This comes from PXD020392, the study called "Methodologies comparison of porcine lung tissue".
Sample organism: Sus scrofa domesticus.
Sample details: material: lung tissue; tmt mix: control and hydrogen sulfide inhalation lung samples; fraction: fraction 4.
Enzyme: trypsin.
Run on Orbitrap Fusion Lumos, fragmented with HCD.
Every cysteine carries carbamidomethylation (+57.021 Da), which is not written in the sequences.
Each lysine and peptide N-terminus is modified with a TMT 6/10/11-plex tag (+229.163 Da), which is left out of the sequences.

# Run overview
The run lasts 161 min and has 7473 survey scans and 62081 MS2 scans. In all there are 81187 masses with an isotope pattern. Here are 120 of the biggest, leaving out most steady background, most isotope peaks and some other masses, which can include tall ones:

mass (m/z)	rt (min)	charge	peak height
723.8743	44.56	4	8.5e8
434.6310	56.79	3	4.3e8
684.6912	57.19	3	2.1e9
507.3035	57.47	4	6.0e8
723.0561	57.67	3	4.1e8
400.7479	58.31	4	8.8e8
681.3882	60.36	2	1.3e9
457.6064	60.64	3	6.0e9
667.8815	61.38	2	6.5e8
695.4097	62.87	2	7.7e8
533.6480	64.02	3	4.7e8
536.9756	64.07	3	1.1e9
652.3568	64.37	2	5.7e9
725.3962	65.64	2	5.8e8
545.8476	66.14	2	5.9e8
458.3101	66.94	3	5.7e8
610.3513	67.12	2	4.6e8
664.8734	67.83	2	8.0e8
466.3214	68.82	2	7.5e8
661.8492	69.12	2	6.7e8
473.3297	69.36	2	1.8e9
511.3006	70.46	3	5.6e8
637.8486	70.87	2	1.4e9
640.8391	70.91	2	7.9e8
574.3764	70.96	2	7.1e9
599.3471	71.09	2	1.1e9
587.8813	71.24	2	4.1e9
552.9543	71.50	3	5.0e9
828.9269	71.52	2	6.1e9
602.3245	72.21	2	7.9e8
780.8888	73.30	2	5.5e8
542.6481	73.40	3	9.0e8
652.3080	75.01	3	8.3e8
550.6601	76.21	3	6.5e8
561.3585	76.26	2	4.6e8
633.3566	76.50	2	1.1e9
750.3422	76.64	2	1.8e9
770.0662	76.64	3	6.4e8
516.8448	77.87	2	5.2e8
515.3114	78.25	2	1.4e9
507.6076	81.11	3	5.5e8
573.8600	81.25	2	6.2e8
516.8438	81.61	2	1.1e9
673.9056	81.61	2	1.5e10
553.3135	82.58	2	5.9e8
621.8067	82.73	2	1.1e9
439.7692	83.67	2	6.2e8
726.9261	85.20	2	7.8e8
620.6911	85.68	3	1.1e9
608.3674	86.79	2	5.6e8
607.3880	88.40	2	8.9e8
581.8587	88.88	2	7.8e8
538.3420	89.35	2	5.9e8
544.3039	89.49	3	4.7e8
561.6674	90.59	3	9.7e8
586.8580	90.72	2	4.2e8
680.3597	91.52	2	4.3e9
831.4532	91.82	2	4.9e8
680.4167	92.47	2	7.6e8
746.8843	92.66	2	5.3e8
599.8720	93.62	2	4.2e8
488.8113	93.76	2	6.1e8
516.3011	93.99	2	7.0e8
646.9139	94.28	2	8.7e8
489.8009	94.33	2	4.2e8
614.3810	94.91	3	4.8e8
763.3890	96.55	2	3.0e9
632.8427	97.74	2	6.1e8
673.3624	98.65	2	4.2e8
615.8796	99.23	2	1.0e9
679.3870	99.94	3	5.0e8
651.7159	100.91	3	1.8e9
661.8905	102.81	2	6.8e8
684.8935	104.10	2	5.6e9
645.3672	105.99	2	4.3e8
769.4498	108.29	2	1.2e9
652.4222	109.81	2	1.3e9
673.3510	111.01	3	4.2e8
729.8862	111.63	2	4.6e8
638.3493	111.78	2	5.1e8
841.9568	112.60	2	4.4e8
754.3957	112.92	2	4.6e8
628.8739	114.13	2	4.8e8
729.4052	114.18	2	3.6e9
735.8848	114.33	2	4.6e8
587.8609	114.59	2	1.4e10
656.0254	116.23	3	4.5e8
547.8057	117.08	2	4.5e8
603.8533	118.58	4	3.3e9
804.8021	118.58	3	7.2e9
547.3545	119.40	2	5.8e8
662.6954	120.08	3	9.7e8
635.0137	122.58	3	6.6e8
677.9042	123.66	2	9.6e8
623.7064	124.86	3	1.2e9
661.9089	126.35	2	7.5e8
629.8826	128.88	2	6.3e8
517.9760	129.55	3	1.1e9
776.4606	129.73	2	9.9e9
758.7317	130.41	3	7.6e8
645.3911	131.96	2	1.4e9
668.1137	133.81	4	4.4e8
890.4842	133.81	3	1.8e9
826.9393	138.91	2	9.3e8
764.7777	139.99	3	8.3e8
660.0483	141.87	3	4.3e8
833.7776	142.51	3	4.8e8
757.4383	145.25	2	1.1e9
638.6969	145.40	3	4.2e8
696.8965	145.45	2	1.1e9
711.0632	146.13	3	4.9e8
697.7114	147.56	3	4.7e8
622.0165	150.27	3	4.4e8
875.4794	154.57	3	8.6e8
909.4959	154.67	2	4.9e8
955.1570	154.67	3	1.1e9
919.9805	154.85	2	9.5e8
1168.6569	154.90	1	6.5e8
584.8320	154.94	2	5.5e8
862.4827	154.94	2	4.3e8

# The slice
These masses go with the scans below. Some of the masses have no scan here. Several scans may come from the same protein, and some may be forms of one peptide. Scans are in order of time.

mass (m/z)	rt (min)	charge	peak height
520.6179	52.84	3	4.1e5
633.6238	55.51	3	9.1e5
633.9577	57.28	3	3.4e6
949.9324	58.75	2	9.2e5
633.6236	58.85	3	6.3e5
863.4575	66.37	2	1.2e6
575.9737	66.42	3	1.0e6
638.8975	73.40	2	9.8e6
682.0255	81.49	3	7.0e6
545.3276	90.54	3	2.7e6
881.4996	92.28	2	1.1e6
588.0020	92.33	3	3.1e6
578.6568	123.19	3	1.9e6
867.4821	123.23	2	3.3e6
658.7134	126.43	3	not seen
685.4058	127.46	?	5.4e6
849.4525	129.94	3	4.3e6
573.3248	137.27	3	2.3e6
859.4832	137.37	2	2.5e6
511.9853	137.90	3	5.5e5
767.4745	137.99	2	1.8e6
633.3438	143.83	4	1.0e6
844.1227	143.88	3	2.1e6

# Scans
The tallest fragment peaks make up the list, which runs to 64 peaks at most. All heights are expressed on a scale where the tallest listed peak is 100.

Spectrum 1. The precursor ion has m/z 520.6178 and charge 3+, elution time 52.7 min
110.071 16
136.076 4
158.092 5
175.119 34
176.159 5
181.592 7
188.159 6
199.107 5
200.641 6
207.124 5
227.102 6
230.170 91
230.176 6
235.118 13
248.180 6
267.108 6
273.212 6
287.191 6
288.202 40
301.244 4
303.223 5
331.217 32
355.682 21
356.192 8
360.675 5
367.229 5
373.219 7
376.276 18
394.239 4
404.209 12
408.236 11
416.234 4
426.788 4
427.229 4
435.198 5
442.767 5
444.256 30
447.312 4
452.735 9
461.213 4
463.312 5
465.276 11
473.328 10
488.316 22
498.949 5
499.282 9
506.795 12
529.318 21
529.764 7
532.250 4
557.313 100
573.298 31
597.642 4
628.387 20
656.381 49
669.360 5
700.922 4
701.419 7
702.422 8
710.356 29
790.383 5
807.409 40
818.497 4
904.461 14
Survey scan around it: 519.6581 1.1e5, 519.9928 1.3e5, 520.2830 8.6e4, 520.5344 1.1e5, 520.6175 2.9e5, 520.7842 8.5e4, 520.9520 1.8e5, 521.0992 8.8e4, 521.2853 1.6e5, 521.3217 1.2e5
Matches:
- TPEVPPHEAPTR | 99%
Peak labels:
110.071 16 H immonium
136.076 4 n/a
158.092 5 y1-NH3
175.119 34 y1
176.159 5 n/a
181.592 7 n/a
188.159 6 n/a
199.107 5 PT internal
200.641 6 n/a
207.124 5 PH-CO internal
227.102 6 PE internal
230.170 91 intact tag
230.176 6 n/a
235.118 13 PH internal
248.180 6 n/a
267.108 6 HE internal
273.212 6 n/a
287.191 6 n/a
288.202 40 n/a
301.244 4 n/a
303.223 5 a1
331.217 32 b1
355.682 21 y6++
356.192 8 y3-NH3
360.675 5 n/a
367.229 5 n/a
373.219 7 y3
376.276 18 n/a
394.239 4 n/a
404.209 12 y7++
408.236 11 n/a
416.234 4 n/a
426.788 4 n/a
427.229 4 y4-NH3
435.198 5 PHEA internal
442.767 5 n/a
444.256 30 y4
447.312 4 n/a
452.735 9 y8++
461.213 4 PPHE internal
463.312 5 n/a
465.276 11 n/a
473.328 10 n/a
488.316 22 n/a
498.949 5 n/a
499.282 9 n/a
506.795 12 n/a
529.318 21 a3
529.764 7 n/a
532.250 4 PPHEA internal
557.313 100 b3
573.298 31 y5
597.642 4 n/a
628.387 20 a4
656.381 49 b4
669.360 5 n/a
700.922 4 n/a
701.419 7 n/a
702.422 8 n/a
710.356 29 y6
790.383 5 y7-NH3
807.409 40 y7
818.497 4 n/a
904.461 14 y8

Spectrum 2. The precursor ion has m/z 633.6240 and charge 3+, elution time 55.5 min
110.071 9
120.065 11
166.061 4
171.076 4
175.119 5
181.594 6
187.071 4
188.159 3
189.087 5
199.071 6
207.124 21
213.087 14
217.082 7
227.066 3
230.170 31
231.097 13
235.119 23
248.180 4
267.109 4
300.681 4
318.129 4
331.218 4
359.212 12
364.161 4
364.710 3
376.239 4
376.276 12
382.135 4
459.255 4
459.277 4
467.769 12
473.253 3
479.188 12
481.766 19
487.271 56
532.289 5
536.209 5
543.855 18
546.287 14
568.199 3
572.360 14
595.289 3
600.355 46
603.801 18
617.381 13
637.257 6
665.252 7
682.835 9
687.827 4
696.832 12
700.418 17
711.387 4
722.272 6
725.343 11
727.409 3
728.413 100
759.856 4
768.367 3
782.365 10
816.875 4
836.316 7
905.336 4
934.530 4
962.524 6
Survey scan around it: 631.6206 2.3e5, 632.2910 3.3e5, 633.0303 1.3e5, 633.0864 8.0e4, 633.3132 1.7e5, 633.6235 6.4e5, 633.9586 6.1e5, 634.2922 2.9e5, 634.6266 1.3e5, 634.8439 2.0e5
Matches:
- EQLQPHEN[+0.9840]GEGNSET | 98%
Peak labels:
110.071 9 H immonium
120.065 11 y1
166.061 4 n/a
171.076 4 n/a
175.119 5 n/a
181.594 6 n/a
187.071 4 GE internal
188.159 3 n/a
189.087 5 SE-CO internal
199.071 6 SE-H2O internal
207.124 21 PH-CO internal
213.087 14 n/a
217.082 7 SE internal
227.066 3 n/a
230.170 31 intact tag
231.097 13 y2-H2O
235.119 23 PH internal
248.180 4 n/a
267.109 4 HE internal
300.681 4 n/a
318.129 4 y3-H2O
331.218 4 a1
359.212 12 b1
364.161 4 PHE internal
364.710 3 n/a
376.239 4 n/a
376.276 12 n/a
382.135 4 HEN[+0.9840] internal
459.255 4 n/a
459.277 4 a2
467.769 12 n/a
473.253 3 b6-NH3++
479.188 12 PHEN[+0.9840] internal
481.766 19 b6++
487.271 56 b2
532.289 5 n/a
536.209 5 PHEN[+0.9840]G internal
543.855 18 n/a
546.287 14 b7++
568.199 3 n/a
572.360 14 a3
595.289 3 b8-NH3++
600.355 46 b3
603.801 18 b8++
617.381 13 n/a
637.257 6 n/a
665.252 7 PHEN[+0.9840]GE internal
682.835 9 n/a
687.827 4 b10-H2O++
696.832 12 b10++
700.418 17 a4
711.387 4 b4-NH3
722.272 6 n/a
725.343 11 b11++
727.409 3 n/a
728.413 100 b4
759.856 4 n/a
768.367 3 n/a
782.365 10 b12++
816.875 4 b13-H2O++
836.316 7 n/a
905.336 4 n/a
934.530 4 a6
962.524 6 b6

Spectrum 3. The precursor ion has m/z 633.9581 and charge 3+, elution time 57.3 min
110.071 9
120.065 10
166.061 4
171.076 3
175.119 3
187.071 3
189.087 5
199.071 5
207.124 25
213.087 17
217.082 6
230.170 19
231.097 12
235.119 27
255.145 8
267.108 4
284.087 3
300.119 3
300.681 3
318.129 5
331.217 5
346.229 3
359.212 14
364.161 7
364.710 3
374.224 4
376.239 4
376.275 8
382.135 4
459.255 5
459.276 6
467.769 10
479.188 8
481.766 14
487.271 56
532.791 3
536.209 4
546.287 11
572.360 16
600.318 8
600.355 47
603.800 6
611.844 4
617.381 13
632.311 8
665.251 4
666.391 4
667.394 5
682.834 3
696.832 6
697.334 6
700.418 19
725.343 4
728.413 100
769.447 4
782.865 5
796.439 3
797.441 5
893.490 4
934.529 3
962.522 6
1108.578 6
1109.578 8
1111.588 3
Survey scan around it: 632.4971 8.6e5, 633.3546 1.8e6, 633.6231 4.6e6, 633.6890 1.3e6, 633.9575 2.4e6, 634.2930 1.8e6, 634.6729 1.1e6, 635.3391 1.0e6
Matches:
- EQLQPHEN[+0.9840]GEGNSET isolated at M+1 | 90%
Peak labels:
110.071 9 H immonium
120.065 10 y1
166.061 4 n/a
171.076 3 n/a
175.119 3 n/a
187.071 3 GE internal
189.087 5 SE-CO internal
199.071 5 SE-H2O internal
207.124 25 PH-CO internal
213.087 17 n/a
217.082 6 SE internal
230.170 19 intact tag
231.097 12 y2-H2O
235.119 27 PH internal
255.145 8 n/a
267.108 4 HE internal
284.087 3 n/a
300.119 3 n/a
300.681 3 n/a
318.129 5 y3-H2O
331.217 5 a1
346.229 3 n/a
359.212 14 b1
364.161 7 PHE internal
364.710 3 n/a
374.224 4 n/a
376.239 4 n/a
376.275 8 n/a
382.135 4 HEN[+0.9840] internal
459.255 5 n/a
459.276 6 a2
467.769 10 n/a
479.188 8 PHEN[+0.9840] internal
481.766 14 b6++
487.271 56 b2
532.791 3 n/a
536.209 4 PHEN[+0.9840]G internal
546.287 11 b7++
572.360 16 a3
600.318 8 n/a
600.355 47 b3
603.800 6 b8++
611.844 4 n/a
617.381 13 n/a
632.311 8 b9++
665.251 4 PHEN[+0.9840]GE internal
666.391 4 n/a
667.394 5 n/a
682.834 3 n/a
696.832 6 b10++
697.334 6 b10++ 13C
700.418 19 a4
725.343 4 b11++
728.413 100 b4
769.447 4 n/a
782.865 5 n/a
796.439 3 n/a
797.441 5 n/a
893.490 4 n/a
934.529 3 a6
962.522 6 b6
1108.578 6 n/a
1109.578 8 n/a
1111.588 3 n/a

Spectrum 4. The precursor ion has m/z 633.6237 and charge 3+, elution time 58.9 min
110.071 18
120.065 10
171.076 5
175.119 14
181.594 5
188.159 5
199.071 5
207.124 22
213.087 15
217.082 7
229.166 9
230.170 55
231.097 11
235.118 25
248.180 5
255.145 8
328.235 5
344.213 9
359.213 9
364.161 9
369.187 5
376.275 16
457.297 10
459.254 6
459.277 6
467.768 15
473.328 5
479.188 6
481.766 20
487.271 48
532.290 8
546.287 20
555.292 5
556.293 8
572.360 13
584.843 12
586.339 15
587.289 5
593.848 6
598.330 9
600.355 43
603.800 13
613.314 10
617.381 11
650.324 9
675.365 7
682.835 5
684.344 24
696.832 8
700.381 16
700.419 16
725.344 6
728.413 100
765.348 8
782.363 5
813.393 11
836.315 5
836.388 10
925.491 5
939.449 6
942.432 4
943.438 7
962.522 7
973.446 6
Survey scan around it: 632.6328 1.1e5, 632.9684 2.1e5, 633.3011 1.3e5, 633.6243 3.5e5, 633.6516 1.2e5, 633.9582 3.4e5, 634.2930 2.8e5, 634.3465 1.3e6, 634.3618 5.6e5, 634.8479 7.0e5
The same precursor as scan 2, but 3 min later. Recurring here: that scan's b6, b6++, b7++, b8++, b10++, b11++, b12++ and y1.
Matches:
- EQLQPHEN[+0.9840]GEGNSET | 98%
Peak labels:
110.071 18 H immonium
120.065 10 y1
171.076 5 n/a
175.119 14 n/a
181.594 5 n/a
188.159 5 n/a
199.071 5 SE-H2O internal
207.124 22 PH-CO internal
213.087 15 n/a
217.082 7 SE internal
229.166 9 n/a
230.170 55 intact tag
231.097 11 y2-H2O
235.118 25 PH internal
248.180 5 n/a
255.145 8 n/a
328.235 5 n/a
344.213 9 n/a
359.213 9 b1
364.161 9 PHE internal
369.187 5 n/a
376.275 16 n/a
457.297 10 n/a
459.254 6 n/a
459.277 6 a2
467.768 15 n/a
473.328 5 n/a
479.188 6 PHEN[+0.9840] internal
481.766 20 b6++
487.271 48 b2
532.290 8 n/a
546.287 20 b7++
555.292 5 n/a
556.293 8 n/a
572.360 13 a3
584.843 12 n/a
586.339 15 n/a
587.289 5 n/a
593.848 6 n/a
598.330 9 n/a
600.355 43 b3
603.800 13 b8++
613.314 10 n/a
617.381 11 n/a
650.324 9 n/a
675.365 7 n/a
682.835 5 n/a
684.344 24 n/a
696.832 8 b10++
700.381 16 n/a
700.419 16 a4
725.344 6 b11++
728.413 100 b4
765.348 8 n/a
782.363 5 b12++
813.393 11 n/a
836.315 5 n/a
836.388 10 n/a
925.491 5 n/a
939.449 6 n/a
942.432 4 n/a
943.438 7 n/a
962.522 7 b6
973.446 6 n/a

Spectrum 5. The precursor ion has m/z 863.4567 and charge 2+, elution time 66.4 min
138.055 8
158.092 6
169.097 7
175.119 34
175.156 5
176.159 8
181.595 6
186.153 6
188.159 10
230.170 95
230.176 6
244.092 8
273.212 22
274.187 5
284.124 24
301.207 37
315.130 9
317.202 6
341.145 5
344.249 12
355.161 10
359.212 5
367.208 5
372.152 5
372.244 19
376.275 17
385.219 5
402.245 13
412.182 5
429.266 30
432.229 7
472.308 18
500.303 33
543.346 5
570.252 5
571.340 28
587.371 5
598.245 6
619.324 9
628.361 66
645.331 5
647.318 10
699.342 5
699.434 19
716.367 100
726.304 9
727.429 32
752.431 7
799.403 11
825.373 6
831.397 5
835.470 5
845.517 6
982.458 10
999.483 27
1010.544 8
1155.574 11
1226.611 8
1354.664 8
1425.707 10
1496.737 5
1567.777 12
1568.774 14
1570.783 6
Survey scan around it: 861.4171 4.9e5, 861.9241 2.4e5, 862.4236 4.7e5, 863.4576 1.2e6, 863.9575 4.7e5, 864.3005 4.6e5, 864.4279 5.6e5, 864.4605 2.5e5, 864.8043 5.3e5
Matches:
- AAGAAGVPADAGGEQVR | 99%
Peak labels:
138.055 8 n/a
158.092 6 y1-NH3
169.097 7 PA internal
175.119 34 y1
175.156 5 n/a
176.159 8 n/a
181.595 6 n/a
186.153 6 n/a
188.159 10 n/a
230.170 95 intact tag
230.176 6 n/a
244.092 8 DAG internal
273.212 22 a1
274.187 5 y2
284.124 24 PAD internal
301.207 37 b1
315.130 9 GEQ internal
317.202 6 n/a
341.145 5 n/a
344.249 12 a2
355.161 10 PADA internal
359.212 5 n/a
367.208 5 n/a
372.152 5 GGEQ internal
372.244 19 b2
376.275 17 n/a
385.219 5 y3-NH3
402.245 13 y3
412.182 5 PADAG internal
429.266 30 b3
432.229 7 n/a
472.308 18 a4
500.303 33 b4
543.346 5 a5
570.252 5 n/a
571.340 28 b5
587.371 5 n/a
598.245 6 n/a
619.324 9 n/a
628.361 66 b6
645.331 5 y6
647.318 10 n/a
699.342 5 y7-NH3
699.434 19 a7
716.367 100 y7
726.304 9 n/a
727.429 32 b7
752.431 7 n/a
799.403 11 n/a
825.373 6 n/a
831.397 5 y8
835.470 5 n/a
845.517 6 n/a
982.458 10 y10-NH3
999.483 27 y10
1010.544 8 b10
1155.574 11 y12
1226.611 8 y13
1354.664 8 y15
1425.707 10 y16
1496.737 5 n/a
1567.777 12 n/a
1568.774 14 n/a
1570.783 6 n/a

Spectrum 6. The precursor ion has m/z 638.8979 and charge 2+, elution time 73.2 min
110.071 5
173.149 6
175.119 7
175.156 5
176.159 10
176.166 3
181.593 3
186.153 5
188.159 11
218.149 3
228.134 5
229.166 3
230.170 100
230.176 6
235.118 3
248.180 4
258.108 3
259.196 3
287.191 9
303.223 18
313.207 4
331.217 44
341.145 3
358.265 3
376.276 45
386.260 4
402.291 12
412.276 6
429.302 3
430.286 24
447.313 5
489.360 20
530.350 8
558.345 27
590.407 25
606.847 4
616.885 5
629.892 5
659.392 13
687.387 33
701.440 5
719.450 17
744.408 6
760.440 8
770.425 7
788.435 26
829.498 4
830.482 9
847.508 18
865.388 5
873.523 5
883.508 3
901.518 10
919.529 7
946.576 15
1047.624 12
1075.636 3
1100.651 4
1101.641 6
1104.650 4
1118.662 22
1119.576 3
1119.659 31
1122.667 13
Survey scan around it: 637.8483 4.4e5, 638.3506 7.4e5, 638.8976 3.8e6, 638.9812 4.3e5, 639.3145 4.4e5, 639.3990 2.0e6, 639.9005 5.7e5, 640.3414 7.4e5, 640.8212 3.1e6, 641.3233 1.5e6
Matches:
- TVQETLK | 99%
Peak labels:
110.071 5 n/a
173.149 6 n/a
175.119 7 n/a
175.156 5 n/a
176.159 10 n/a
176.166 3 n/a
181.593 3 n/a
186.153 5 n/a
188.159 11 n/a
218.149 3 n/a
228.134 5 VQ internal
229.166 3 n/a
230.170 100 intact tag
230.176 6 n/a
235.118 3 n/a
248.180 4 n/a
258.108 3 QE internal
259.196 3 n/a
287.191 9 n/a
303.223 18 a1
313.207 4 n/a
331.217 44 b1
341.145 3 n/a
358.265 3 y1-H2O
376.276 45 y1
386.260 4 n/a
402.291 12 a2
412.276 6 b2-H2O
429.302 3 n/a
430.286 24 b2
447.313 5 n/a
489.360 20 y2
530.350 8 a3
558.345 27 b3
590.407 25 y3
606.847 4 n/a
616.885 5 n/a
629.892 5 precursor-H2O++
659.392 13 a4
687.387 33 b4
701.440 5 y4-H2O
719.450 17 y4
744.408 6 n/a
760.440 8 a5
770.425 7 b5-H2O
788.435 26 b5
829.498 4 y5-H2O
830.482 9 y5-NH3
847.508 18 y5
865.388 5 n/a
873.523 5 a6
883.508 3 b6-H2O
901.518 10 b6
919.529 7 n/a
946.576 15 y6
1047.624 12 n/a
1075.636 3 n/a
1100.651 4 n/a
1101.641 6 n/a
1104.650 4 n/a
1118.662 22 n/a
1119.576 3 n/a
1119.659 31 n/a
1122.667 13 n/a

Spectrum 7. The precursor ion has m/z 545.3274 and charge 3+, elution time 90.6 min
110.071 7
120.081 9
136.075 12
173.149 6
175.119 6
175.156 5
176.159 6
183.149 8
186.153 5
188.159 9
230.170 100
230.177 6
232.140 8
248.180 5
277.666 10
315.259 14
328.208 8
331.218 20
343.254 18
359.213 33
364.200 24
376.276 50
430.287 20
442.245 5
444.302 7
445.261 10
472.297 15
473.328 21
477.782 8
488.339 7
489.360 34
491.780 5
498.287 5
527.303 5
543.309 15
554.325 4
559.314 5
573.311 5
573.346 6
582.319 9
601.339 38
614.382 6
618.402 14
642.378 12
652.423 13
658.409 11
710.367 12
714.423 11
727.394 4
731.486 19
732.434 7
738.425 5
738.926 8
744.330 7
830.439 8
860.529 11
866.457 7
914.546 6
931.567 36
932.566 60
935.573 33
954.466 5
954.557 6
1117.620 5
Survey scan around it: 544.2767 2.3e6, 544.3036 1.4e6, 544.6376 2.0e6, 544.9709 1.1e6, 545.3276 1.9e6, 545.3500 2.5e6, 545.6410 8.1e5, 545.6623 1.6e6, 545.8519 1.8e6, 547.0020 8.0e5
Matches:
- ERPDVGVYIK | 99%
Peak labels:
110.071 7 n/a
120.081 9 n/a
136.075 12 Y immonium
173.149 6 n/a
175.119 6 n/a
175.156 5 n/a
176.159 6 n/a
183.149 8 n/a
186.153 5 n/a
188.159 9 n/a
230.170 100 intact tag
230.177 6 n/a
232.140 8 n/a
248.180 5 n/a
277.666 10 n/a
315.259 14 n/a
328.208 8 n/a
331.218 20 a1
343.254 18 n/a
359.213 33 b1
364.200 24 b4++
376.276 50 y1
430.287 20 n/a
442.245 5 b6++
444.302 7 n/a
445.261 10 n/a
472.297 15 n/a
473.328 21 n/a
477.782 8 n/a
488.339 7 n/a
489.360 34 y2
491.780 5 b7++
498.287 5 b2-NH3
527.303 5 n/a
543.309 15 n/a
554.325 4 n/a
559.314 5 n/a
573.311 5 b8++
573.346 6 n/a
582.319 9 n/a
601.339 38 n/a
614.382 6 n/a
618.402 14 n/a
642.378 12 n/a
652.423 13 y3
658.409 11 n/a
710.367 12 b4-NH3
714.423 11 n/a
727.394 4 b4
731.486 19 n/a
732.434 7 n/a
738.425 5 n/a
738.926 8 n/a
744.330 7 n/a
830.439 8 n/a
860.529 11 n/a
866.457 7 b6-NH3
914.546 6 n/a
931.567 36 n/a
932.566 60 n/a
935.573 33 n/a
954.466 5 n/a
954.557 6 n/a
1117.620 5 n/a

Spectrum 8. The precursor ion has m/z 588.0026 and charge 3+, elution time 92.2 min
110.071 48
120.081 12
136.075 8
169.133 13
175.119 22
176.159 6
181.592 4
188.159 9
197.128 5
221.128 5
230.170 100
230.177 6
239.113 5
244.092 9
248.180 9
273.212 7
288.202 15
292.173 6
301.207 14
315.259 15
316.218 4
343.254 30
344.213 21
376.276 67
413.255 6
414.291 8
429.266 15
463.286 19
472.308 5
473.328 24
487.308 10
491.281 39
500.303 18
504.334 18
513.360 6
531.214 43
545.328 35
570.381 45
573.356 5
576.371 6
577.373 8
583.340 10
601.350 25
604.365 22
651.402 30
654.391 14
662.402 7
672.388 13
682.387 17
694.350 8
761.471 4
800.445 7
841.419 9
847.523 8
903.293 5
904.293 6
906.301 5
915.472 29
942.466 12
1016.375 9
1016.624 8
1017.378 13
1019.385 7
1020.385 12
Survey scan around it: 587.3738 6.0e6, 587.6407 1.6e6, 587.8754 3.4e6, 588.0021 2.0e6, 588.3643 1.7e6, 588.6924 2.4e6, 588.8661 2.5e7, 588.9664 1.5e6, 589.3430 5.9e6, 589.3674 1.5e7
Matches:
- AQATAQDPVFQK | 99%
Peak labels:
110.071 48 n/a
120.081 12 F immonium
136.075 8 n/a
169.133 13 n/a
175.119 22 n/a
176.159 6 n/a
181.592 4 n/a
188.159 9 n/a
197.128 5 n/a
221.128 5 n/a
230.170 100 intact tag
230.177 6 n/a
239.113 5 n/a
244.092 9 n/a
248.180 9 n/a
273.212 7 a1
288.202 15 n/a
292.173 6 n/a
301.207 14 b1
315.259 15 n/a
316.218 4 n/a
343.254 30 n/a
344.213 21 n/a
376.276 67 y1
413.255 6 n/a
414.291 8 n/a
429.266 15 b2
463.286 19 n/a
472.308 5 a3
473.328 24 n/a
487.308 10 y2-NH3
491.281 39 n/a
500.303 18 b3
504.334 18 y2
513.360 6 n/a
531.214 43 n/a
545.328 35 n/a
570.381 45 n/a
573.356 5 a4
576.371 6 n/a
577.373 8 n/a
583.340 10 b4-H2O
601.350 25 b4
604.365 22 n/a
651.402 30 y3
654.391 14 n/a
662.402 7 n/a
672.388 13 b5
682.387 17 n/a
694.350 8 n/a
761.471 4 n/a
800.445 7 b6
841.419 9 n/a
847.523 8 y5
903.293 5 n/a
904.293 6 n/a
906.301 5 n/a
915.472 29 b7
942.466 12 n/a
1016.375 9 n/a
1016.624 8 n/a
1017.378 13 n/a
1019.385 7 n/a
1020.385 12 n/a

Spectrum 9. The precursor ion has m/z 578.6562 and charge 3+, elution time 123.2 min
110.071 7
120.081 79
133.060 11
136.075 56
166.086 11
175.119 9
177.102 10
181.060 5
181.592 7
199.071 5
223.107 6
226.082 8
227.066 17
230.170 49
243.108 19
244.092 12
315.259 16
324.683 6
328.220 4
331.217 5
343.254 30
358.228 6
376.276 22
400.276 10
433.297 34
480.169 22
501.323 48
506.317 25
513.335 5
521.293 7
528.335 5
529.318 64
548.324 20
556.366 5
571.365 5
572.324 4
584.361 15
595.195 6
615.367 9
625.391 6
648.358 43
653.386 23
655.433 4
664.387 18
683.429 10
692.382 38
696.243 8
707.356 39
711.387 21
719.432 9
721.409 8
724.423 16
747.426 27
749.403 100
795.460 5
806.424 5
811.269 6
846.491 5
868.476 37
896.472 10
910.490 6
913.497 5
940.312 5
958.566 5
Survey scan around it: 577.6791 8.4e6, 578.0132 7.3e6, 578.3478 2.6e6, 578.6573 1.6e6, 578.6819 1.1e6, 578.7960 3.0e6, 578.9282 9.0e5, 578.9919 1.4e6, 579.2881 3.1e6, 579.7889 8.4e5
Matches:
- TLGM[+15.9949]VYIYDGK | 99%
Peak labels:
110.071 7 n/a
120.081 79 n/a
133.060 11 n/a
136.075 56 Y immonium
166.086 11 n/a
175.119 9 n/a
177.102 10 n/a
181.060 5 n/a
181.592 7 n/a
199.071 5 n/a
223.107 6 n/a
226.082 8 n/a
227.066 17 n/a
230.170 49 intact tag
243.108 19 n/a
244.092 12 n/a
315.259 16 n/a
324.683 6 n/a
328.220 4 n/a
331.217 5 b1
343.254 30 n/a
358.228 6 n/a
376.276 22 y1
400.276 10 n/a
433.297 34 y2
480.169 22 n/a
501.323 48 b3
506.317 25 n/a
513.335 5 n/a
521.293 7 n/a
528.335 5 n/a
529.318 64 n/a
548.324 20 y3
556.366 5 n/a
571.365 5 n/a
572.324 4 n/a
584.361 15 b4-CH4SO
595.195 6 n/a
615.367 9 n/a
625.391 6 n/a
648.358 43 b4
653.386 23 n/a
655.433 4 n/a
664.387 18 n/a
683.429 10 b5-CH4SO
692.382 38 n/a
696.243 8 n/a
707.356 39 n/a
711.387 21 y4
719.432 9 a5
721.409 8 n/a
724.423 16 n/a
747.426 27 b5
749.403 100 n/a
795.460 5 n/a
806.424 5 n/a
811.269 6 n/a
846.491 5 b6-CH4SO
868.476 37 n/a
896.472 10 n/a
910.490 6 b6
913.497 5 n/a
940.312 5 n/a
958.566 5 n/a

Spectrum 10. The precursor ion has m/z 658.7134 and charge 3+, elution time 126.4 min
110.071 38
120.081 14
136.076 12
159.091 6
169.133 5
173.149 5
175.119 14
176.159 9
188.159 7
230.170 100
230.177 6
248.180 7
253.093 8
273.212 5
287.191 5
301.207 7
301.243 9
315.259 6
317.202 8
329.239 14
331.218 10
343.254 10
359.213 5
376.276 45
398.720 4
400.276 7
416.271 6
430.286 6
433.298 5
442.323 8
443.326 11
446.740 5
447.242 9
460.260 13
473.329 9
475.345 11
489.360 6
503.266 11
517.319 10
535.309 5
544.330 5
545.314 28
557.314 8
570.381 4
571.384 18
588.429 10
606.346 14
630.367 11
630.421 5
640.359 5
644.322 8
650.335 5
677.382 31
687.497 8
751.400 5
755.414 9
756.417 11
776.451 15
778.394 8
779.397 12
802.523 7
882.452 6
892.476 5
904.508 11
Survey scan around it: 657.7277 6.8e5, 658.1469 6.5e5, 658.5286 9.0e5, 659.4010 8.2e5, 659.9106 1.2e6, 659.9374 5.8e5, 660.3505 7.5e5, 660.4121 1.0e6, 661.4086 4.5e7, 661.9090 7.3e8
Matches:
- AFSAAVQMHDVLVK | 99%
Peak labels:
110.071 38 H immonium
120.081 14 F immonium
136.076 12 n/a
159.091 6 n/a
169.133 5 n/a
173.149 5 n/a
175.119 14 n/a
176.159 9 n/a
188.159 7 n/a
230.170 100 intact tag
230.177 6 n/a
248.180 7 n/a
253.093 8 n/a
273.212 5 a1
287.191 5 n/a
301.207 7 b1
301.243 9 n/a
315.259 6 n/a
317.202 8 n/a
329.239 14 n/a
331.218 10 n/a
343.254 10 n/a
359.213 5 n/a
376.276 45 y1
398.720 4 n/a
400.276 7 n/a
416.271 6 n/a
430.286 6 n/a
433.298 5 n/a
442.323 8 n/a
443.326 11 n/a
446.740 5 n/a
447.242 9 n/a
460.260 13 n/a
473.329 9 n/a
475.345 11 y2
489.360 6 n/a
503.266 11 n/a
517.319 10 n/a
535.309 5 b3
544.330 5 n/a
545.314 28 n/a
557.314 8 n/a
570.381 4 n/a
571.384 18 n/a
588.429 10 y3
606.346 14 b4
630.367 11 n/a
630.421 5 n/a
640.359 5 n/a
644.322 8 b10++
650.335 5 n/a
677.382 31 b5
687.497 8 y4
751.400 5 n/a
755.414 9 y12-NH3++
756.417 11 n/a
776.451 15 b6
778.394 8 n/a
779.397 12 n/a
802.523 7 y5
882.452 6 n/a
892.476 5 n/a
904.508 11 b7

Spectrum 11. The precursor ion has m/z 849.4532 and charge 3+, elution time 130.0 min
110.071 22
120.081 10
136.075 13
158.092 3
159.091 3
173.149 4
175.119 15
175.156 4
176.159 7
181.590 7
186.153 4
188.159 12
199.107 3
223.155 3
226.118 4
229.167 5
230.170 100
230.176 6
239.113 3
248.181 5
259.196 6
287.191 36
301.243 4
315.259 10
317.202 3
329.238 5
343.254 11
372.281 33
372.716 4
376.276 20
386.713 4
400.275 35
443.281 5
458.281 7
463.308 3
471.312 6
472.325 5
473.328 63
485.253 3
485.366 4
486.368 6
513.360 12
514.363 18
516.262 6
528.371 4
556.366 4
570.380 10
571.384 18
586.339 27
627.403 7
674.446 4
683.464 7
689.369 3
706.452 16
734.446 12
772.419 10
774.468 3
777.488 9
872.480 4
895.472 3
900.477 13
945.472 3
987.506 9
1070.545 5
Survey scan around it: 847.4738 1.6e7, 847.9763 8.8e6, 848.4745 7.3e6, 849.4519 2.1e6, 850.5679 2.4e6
Matches:
- IQDWQSM[+15.9949]YQSTHIPIPK | 99%
Peak labels:
110.071 22 H immonium
120.081 10 n/a
136.075 13 Y immonium
158.092 3 n/a
159.091 3 W immonium
173.149 4 n/a
175.119 15 n/a
175.156 4 n/a
176.159 7 n/a
181.590 7 n/a
186.153 4 n/a
188.159 12 n/a
199.107 3 n/a
223.155 3 n/a
226.118 4 n/a
229.167 5 n/a
230.170 100 intact tag
230.176 6 n/a
239.113 3 n/a
248.181 5 n/a
259.196 6 n/a
287.191 36 n/a
301.243 4 n/a
315.259 10 a1
317.202 3 n/a
329.238 5 n/a
343.254 11 b1
372.281 33 n/a
372.716 4 n/a
376.276 20 y1
386.713 4 n/a
400.275 35 n/a
443.281 5 n/a
458.281 7 n/a
463.308 3 n/a
471.312 6 b2
472.325 5 n/a
473.328 63 y2
485.253 3 n/a
485.366 4 n/a
486.368 6 n/a
513.360 12 n/a
514.363 18 n/a
516.262 6 n/a
528.371 4 n/a
556.366 4 n/a
570.380 10 n/a
571.384 18 n/a
586.339 27 b3
627.403 7 n/a
674.446 4 n/a
683.464 7 y4
689.369 3 n/a
706.452 16 n/a
734.446 12 n/a
772.419 10 b4
774.468 3 n/a
777.488 9 n/a
872.480 4 a5
895.472 3 n/a
900.477 13 b5
945.472 3 n/a
987.506 9 b6
1070.545 5 b7-CH4SO

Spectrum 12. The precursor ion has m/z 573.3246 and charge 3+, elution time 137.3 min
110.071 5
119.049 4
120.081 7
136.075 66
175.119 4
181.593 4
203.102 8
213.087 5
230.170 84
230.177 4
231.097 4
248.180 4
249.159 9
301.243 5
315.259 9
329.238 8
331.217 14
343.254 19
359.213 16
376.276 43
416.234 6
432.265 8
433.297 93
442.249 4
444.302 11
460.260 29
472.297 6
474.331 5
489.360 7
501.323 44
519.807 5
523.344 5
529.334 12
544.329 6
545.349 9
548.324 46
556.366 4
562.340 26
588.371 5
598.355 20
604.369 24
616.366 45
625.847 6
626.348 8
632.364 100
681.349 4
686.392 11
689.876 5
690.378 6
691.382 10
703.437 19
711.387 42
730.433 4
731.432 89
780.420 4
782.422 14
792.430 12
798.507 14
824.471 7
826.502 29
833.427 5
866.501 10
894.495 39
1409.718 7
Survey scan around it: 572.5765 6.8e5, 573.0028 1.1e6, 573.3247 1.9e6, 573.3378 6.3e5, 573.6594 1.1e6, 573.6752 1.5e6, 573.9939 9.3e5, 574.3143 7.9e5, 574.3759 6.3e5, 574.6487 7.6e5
Relative to scan 9, this peptide measures about 15.99 Da lighter. Shared peaks include that scan's b1, b3, y1, y2, y3 and y4. Shifted by that mass: that scan's b4 to 632.364, b5 to 731.432, b6 to 894.495.
Matches:
- TLGMVYIYDGK | 99%
Peak labels:
110.071 5 n/a
119.049 4 n/a
120.081 7 n/a
136.075 66 Y immonium
175.119 4 n/a
181.593 4 n/a
203.102 8 n/a
213.087 5 n/a
230.170 84 intact tag
230.177 4 n/a
231.097 4 n/a
248.180 4 n/a
249.159 9 n/a
301.243 5 n/a
315.259 9 n/a
329.238 8 n/a
331.217 14 b1
343.254 19 n/a
359.213 16 n/a
376.276 43 y1
416.234 6 n/a
432.265 8 n/a
433.297 93 y2
442.249 4 n/a
444.302 11 b2
460.260 29 n/a
472.297 6 n/a
474.331 5 n/a
489.360 7 n/a
501.323 44 b3
519.807 5 n/a
523.344 5 n/a
529.334 12 n/a
544.329 6 n/a
545.349 9 n/a
548.324 46 y3
556.366 4 n/a
562.340 26 n/a
588.371 5 n/a
598.355 20 n/a
604.369 24 a4
616.366 45 n/a
625.847 6 n/a
626.348 8 n/a
632.364 100 b4
681.349 4 n/a
686.392 11 n/a
689.876 5 n/a
690.378 6 n/a
691.382 10 n/a
703.437 19 a5
711.387 42 y4
730.433 4 n/a
731.432 89 b5
780.420 4 n/a
782.422 14 n/a
792.430 12 n/a
798.507 14 n/a
824.471 7 y5
826.502 29 n/a
833.427 5 n/a
866.501 10 a6
894.495 39 b6
1409.718 7 n/a
Probably co-isolated: IWSPLVTEEGK (3+, m/z 573.00): b2 = 529.334; y3 = 562.340; b3 = 616.366; y4 = 691.382; y5 = 792.430; b5 = 826.502

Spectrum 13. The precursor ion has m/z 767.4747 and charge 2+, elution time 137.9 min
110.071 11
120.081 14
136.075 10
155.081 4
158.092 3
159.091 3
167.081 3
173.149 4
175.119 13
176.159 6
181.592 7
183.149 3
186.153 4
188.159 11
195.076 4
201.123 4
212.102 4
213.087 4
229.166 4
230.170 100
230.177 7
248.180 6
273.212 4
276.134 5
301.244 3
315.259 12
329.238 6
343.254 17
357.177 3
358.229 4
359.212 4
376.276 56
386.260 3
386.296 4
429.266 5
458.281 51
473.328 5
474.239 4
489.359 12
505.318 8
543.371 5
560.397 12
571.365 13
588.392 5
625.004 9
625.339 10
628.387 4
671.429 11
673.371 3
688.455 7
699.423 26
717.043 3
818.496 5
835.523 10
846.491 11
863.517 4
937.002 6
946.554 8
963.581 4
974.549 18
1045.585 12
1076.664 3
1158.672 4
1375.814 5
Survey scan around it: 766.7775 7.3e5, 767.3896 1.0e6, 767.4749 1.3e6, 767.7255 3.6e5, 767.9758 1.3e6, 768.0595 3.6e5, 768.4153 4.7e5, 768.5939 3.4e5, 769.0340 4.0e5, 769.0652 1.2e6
Matches:
- LDLQFQAIK | 99%
Peak labels:
110.071 11 n/a
120.081 14 F immonium
136.075 10 n/a
155.081 4 n/a
158.092 3 n/a
159.091 3 n/a
167.081 3 n/a
173.149 4 n/a
175.119 13 n/a
176.159 6 n/a
181.592 7 n/a
183.149 3 n/a
186.153 4 n/a
188.159 11 n/a
195.076 4 n/a
201.123 4 n/a
212.102 4 n/a
213.087 4 n/a
229.166 4 n/a
230.170 100 intact tag
230.177 7 n/a
248.180 6 n/a
273.212 4 n/a
276.134 5 QF internal
301.244 3 n/a
315.259 12 a1
329.238 6 n/a
343.254 17 b1
357.177 3 DLQ internal
358.229 4 n/a
359.212 4 n/a
376.276 56 y1
386.260 3 n/a
386.296 4 n/a
429.266 5 n/a
458.281 51 b2
473.328 5 n/a
474.239 4 n/a
489.359 12 y2
505.318 8 n/a
543.371 5 a3
560.397 12 y3
571.365 13 b3
588.392 5 n/a
625.004 9 n/a
625.339 10 n/a
628.387 4 n/a
671.429 11 y4-NH3
673.371 3 n/a
688.455 7 y4
699.423 26 b4
717.043 3 n/a
818.496 5 y5-NH3
835.523 10 y5
846.491 11 b5
863.517 4 n/a
937.002 6 n/a
946.554 8 y6-NH3
963.581 4 y6
974.549 18 b6
1045.585 12 b7
1076.664 3 y7
1158.672 4 b8
1375.814 5 n/a

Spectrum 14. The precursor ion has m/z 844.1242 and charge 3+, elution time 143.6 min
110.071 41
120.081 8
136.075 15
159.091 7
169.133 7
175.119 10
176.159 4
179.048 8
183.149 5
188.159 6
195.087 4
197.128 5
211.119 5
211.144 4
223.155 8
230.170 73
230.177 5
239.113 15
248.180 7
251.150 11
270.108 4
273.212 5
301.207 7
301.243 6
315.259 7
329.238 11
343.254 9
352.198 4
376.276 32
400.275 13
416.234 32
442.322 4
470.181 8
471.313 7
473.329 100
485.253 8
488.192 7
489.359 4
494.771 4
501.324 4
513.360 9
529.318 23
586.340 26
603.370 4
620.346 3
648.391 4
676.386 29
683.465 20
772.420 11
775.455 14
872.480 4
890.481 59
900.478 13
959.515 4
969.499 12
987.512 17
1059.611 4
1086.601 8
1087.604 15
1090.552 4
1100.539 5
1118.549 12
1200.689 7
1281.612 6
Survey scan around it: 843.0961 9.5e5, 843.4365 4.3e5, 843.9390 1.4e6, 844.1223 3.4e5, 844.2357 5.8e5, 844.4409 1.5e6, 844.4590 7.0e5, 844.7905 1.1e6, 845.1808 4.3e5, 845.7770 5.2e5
Compared with scan 11, this peptide measures about 15.99 Da lighter. The peaks in common include that scan's b2, b3, b4, b5, b6, y1, y2 and y4.
Matches:
- IQDWQSMYQSTHIPIPK | 99%
Peak labels:
110.071 41 H immonium
120.081 8 n/a
136.075 15 Y immonium
159.091 7 W immonium
169.133 7 n/a
175.119 10 n/a
176.159 4 n/a
179.048 8 n/a
183.149 5 IP-CO internal
188.159 6 n/a
195.087 4 n/a
197.128 5 n/a
211.119 5 TH-CO internal
211.144 4 IP internal
223.155 8 HI-CO internal
230.170 73 intact tag
230.177 5 n/a
239.113 15 TH internal
248.180 7 n/a
251.150 11 HI internal
270.108 4 n/a
273.212 5 n/a
301.207 7 n/a
301.243 6 n/a
315.259 7 a1
329.238 11 n/a
343.254 9 b1
352.198 4 THI internal
376.276 32 y1
400.275 13 n/a
416.234 32 n/a
442.322 4 n/a
470.181 8 n/a
471.313 7 b2
473.329 100 y2
485.253 8 n/a
488.192 7 n/a
489.359 4 n/a
494.771 4 n/a
501.324 4 n/a
513.360 9 n/a
529.318 23 n/a
586.340 26 b3
603.370 4 n/a
620.346 3 n/a
648.391 4 n/a
676.386 29 n/a
683.465 20 y4
772.420 11 b4
775.455 14 n/a
872.480 4 a5
890.481 59 n/a
900.478 13 b5
959.515 4 a6
969.499 12 b6-H2O
987.512 17 b6
1059.611 4 n/a
1086.601 8 n/a
1087.604 15 n/a
1090.552 4 a7
1100.539 5 b7-H2O
1118.549 12 b7
1200.689 7 n/a
1281.612 6 b8

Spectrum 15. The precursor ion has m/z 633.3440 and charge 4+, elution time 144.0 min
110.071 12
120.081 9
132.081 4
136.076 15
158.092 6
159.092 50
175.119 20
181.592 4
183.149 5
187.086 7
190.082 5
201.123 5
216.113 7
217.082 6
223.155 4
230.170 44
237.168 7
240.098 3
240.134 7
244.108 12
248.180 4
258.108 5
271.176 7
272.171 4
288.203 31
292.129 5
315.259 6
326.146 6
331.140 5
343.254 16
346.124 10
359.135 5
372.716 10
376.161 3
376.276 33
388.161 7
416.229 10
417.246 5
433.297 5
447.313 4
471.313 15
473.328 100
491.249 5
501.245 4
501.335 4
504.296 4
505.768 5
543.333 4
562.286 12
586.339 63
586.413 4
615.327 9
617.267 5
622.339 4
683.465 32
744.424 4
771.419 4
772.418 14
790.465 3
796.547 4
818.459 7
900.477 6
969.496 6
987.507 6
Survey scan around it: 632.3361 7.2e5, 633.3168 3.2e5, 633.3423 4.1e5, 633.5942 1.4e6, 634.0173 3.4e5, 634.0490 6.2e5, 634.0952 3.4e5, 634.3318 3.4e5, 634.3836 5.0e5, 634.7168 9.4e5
The same neutral mass as scan 14, in a different charge state and at about the same time. Recurring here: scan 14's b2, b3, b4, b5, b6, y1, y2 and y4.
Matches:
- IQDWQSMYQSTHIPIPK | 99%
Peak labels:
110.071 12 H immonium
120.081 9 n/a
132.081 4 n/a
136.076 15 Y immonium
158.092 6 n/a
159.092 50 W immonium
175.119 20 n/a
181.592 4 n/a
183.149 5 n/a
187.086 7 n/a
190.082 5 n/a
201.123 5 n/a
216.113 7 n/a
217.082 6 n/a
223.155 4 n/a
230.170 44 intact tag
237.168 7 y2++
240.098 3 n/a
240.134 7 n/a
244.108 12 n/a
248.180 4 n/a
258.108 5 n/a
271.176 7 n/a
272.171 4 n/a
288.203 31 n/a
292.129 5 YQ internal
315.259 6 a1
326.146 6 STH internal
331.140 5 n/a
343.254 16 b1
346.124 10 n/a
359.135 5 n/a
372.716 10 n/a
376.161 3 n/a
376.276 33 y1
388.161 7 n/a
416.229 10 n/a
417.246 5 n/a
433.297 5 n/a
447.313 4 n/a
471.313 15 b2
473.328 100 y2
491.249 5 n/a
501.245 4 n/a
501.335 4 n/a
504.296 4 n/a
505.768 5 n/a
543.333 4 n/a
562.286 12 n/a
586.339 63 b3
586.413 4 y3
615.327 9 n/a
617.267 5 n/a
622.339 4 n/a
683.465 32 y4
744.424 4 a4
771.419 4 n/a
772.418 14 b4
790.465 3 n/a
796.547 4 y5
818.459 7 n/a
900.477 6 b5
969.496 6 b6-H2O
987.507 6 b6

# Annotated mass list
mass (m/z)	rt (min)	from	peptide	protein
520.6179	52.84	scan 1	TPEVPPHEAPTR	Centrosomal protein 170B (A0A8D1HDR8)
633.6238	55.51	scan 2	EQLQPHEN[+0.9840]GEGNSET	ITGAV
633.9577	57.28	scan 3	EQLQPHEN[+0.9840]GEGNSET isolated at M+1	ITGAV
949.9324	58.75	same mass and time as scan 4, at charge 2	EQLQPHEN[+0.9840]GEGNSET	ITGAV
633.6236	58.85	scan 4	EQLQPHEN[+0.9840]GEGNSET	ITGAV
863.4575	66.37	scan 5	AAGAAGVPADAGGEQVR	Centrosomal protein 170B (A0A8D1HDR8)
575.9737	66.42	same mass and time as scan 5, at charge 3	AAGAAGVPADAGGEQVR	Centrosomal protein 170B (A0A8D1HDR8)
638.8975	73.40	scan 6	TVQETLK	WASHC5
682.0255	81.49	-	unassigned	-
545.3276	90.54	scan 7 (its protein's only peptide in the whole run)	ERPDVGVYIK	KIF3A (rests on one peptide)
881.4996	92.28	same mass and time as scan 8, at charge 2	AQATAQDPVFQK	TRRAP
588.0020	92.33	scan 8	AQATAQDPVFQK	TRRAP
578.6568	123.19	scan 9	TLGM[+15.9949]VYIYDGK	ITGAV
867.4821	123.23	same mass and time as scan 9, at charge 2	TLGM[+15.9949]VYIYDGK	ITGAV
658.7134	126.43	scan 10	AFSAAVQMHDVLVK	TRRAP
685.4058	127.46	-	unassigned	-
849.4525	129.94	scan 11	IQDWQSM[+15.9949]YQSTHIPIPK	WASHC5
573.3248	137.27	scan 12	TLGMVYIYDGK	ITGAV
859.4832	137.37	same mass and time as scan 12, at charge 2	TLGMVYIYDGK	ITGAV
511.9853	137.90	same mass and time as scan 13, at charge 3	LDLQFQAIK	TRRAP
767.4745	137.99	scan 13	LDLQFQAIK	TRRAP
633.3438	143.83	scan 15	IQDWQSMYQSTHIPIPK	WASHC5
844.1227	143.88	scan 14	IQDWQSMYQSTHIPIPK	WASHC5

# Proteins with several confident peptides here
- Scans 1 and 5: 2 peptides of Centrosomal protein 170B (A0A8D1HDR8). These scans cover residues 240-251 and 370-386 of its 1575 residues.
- Scans 2, 3, 4, 9 and 12: 2 peptides of Integrin alpha-V (ITGAV, A0A0B8S065). These scans cover residues 278-288 and 1032-1046 of its 1046 residues.
- Scans 6, 11, 14 and 15: 2 peptides of WASH complex subunit 5 (WASHC5, A0A4X1SYU5). These scans cover residues 801-817 and 911-917 of its 1231 residues.
- Scans 8, 10 and 13: 3 peptides of Transformation/transcription domain associated protein (TRRAP, I3LTJ6). These scans cover residues 1642-1650, 3136-3149 and 3417-3428 of its 3872 residues.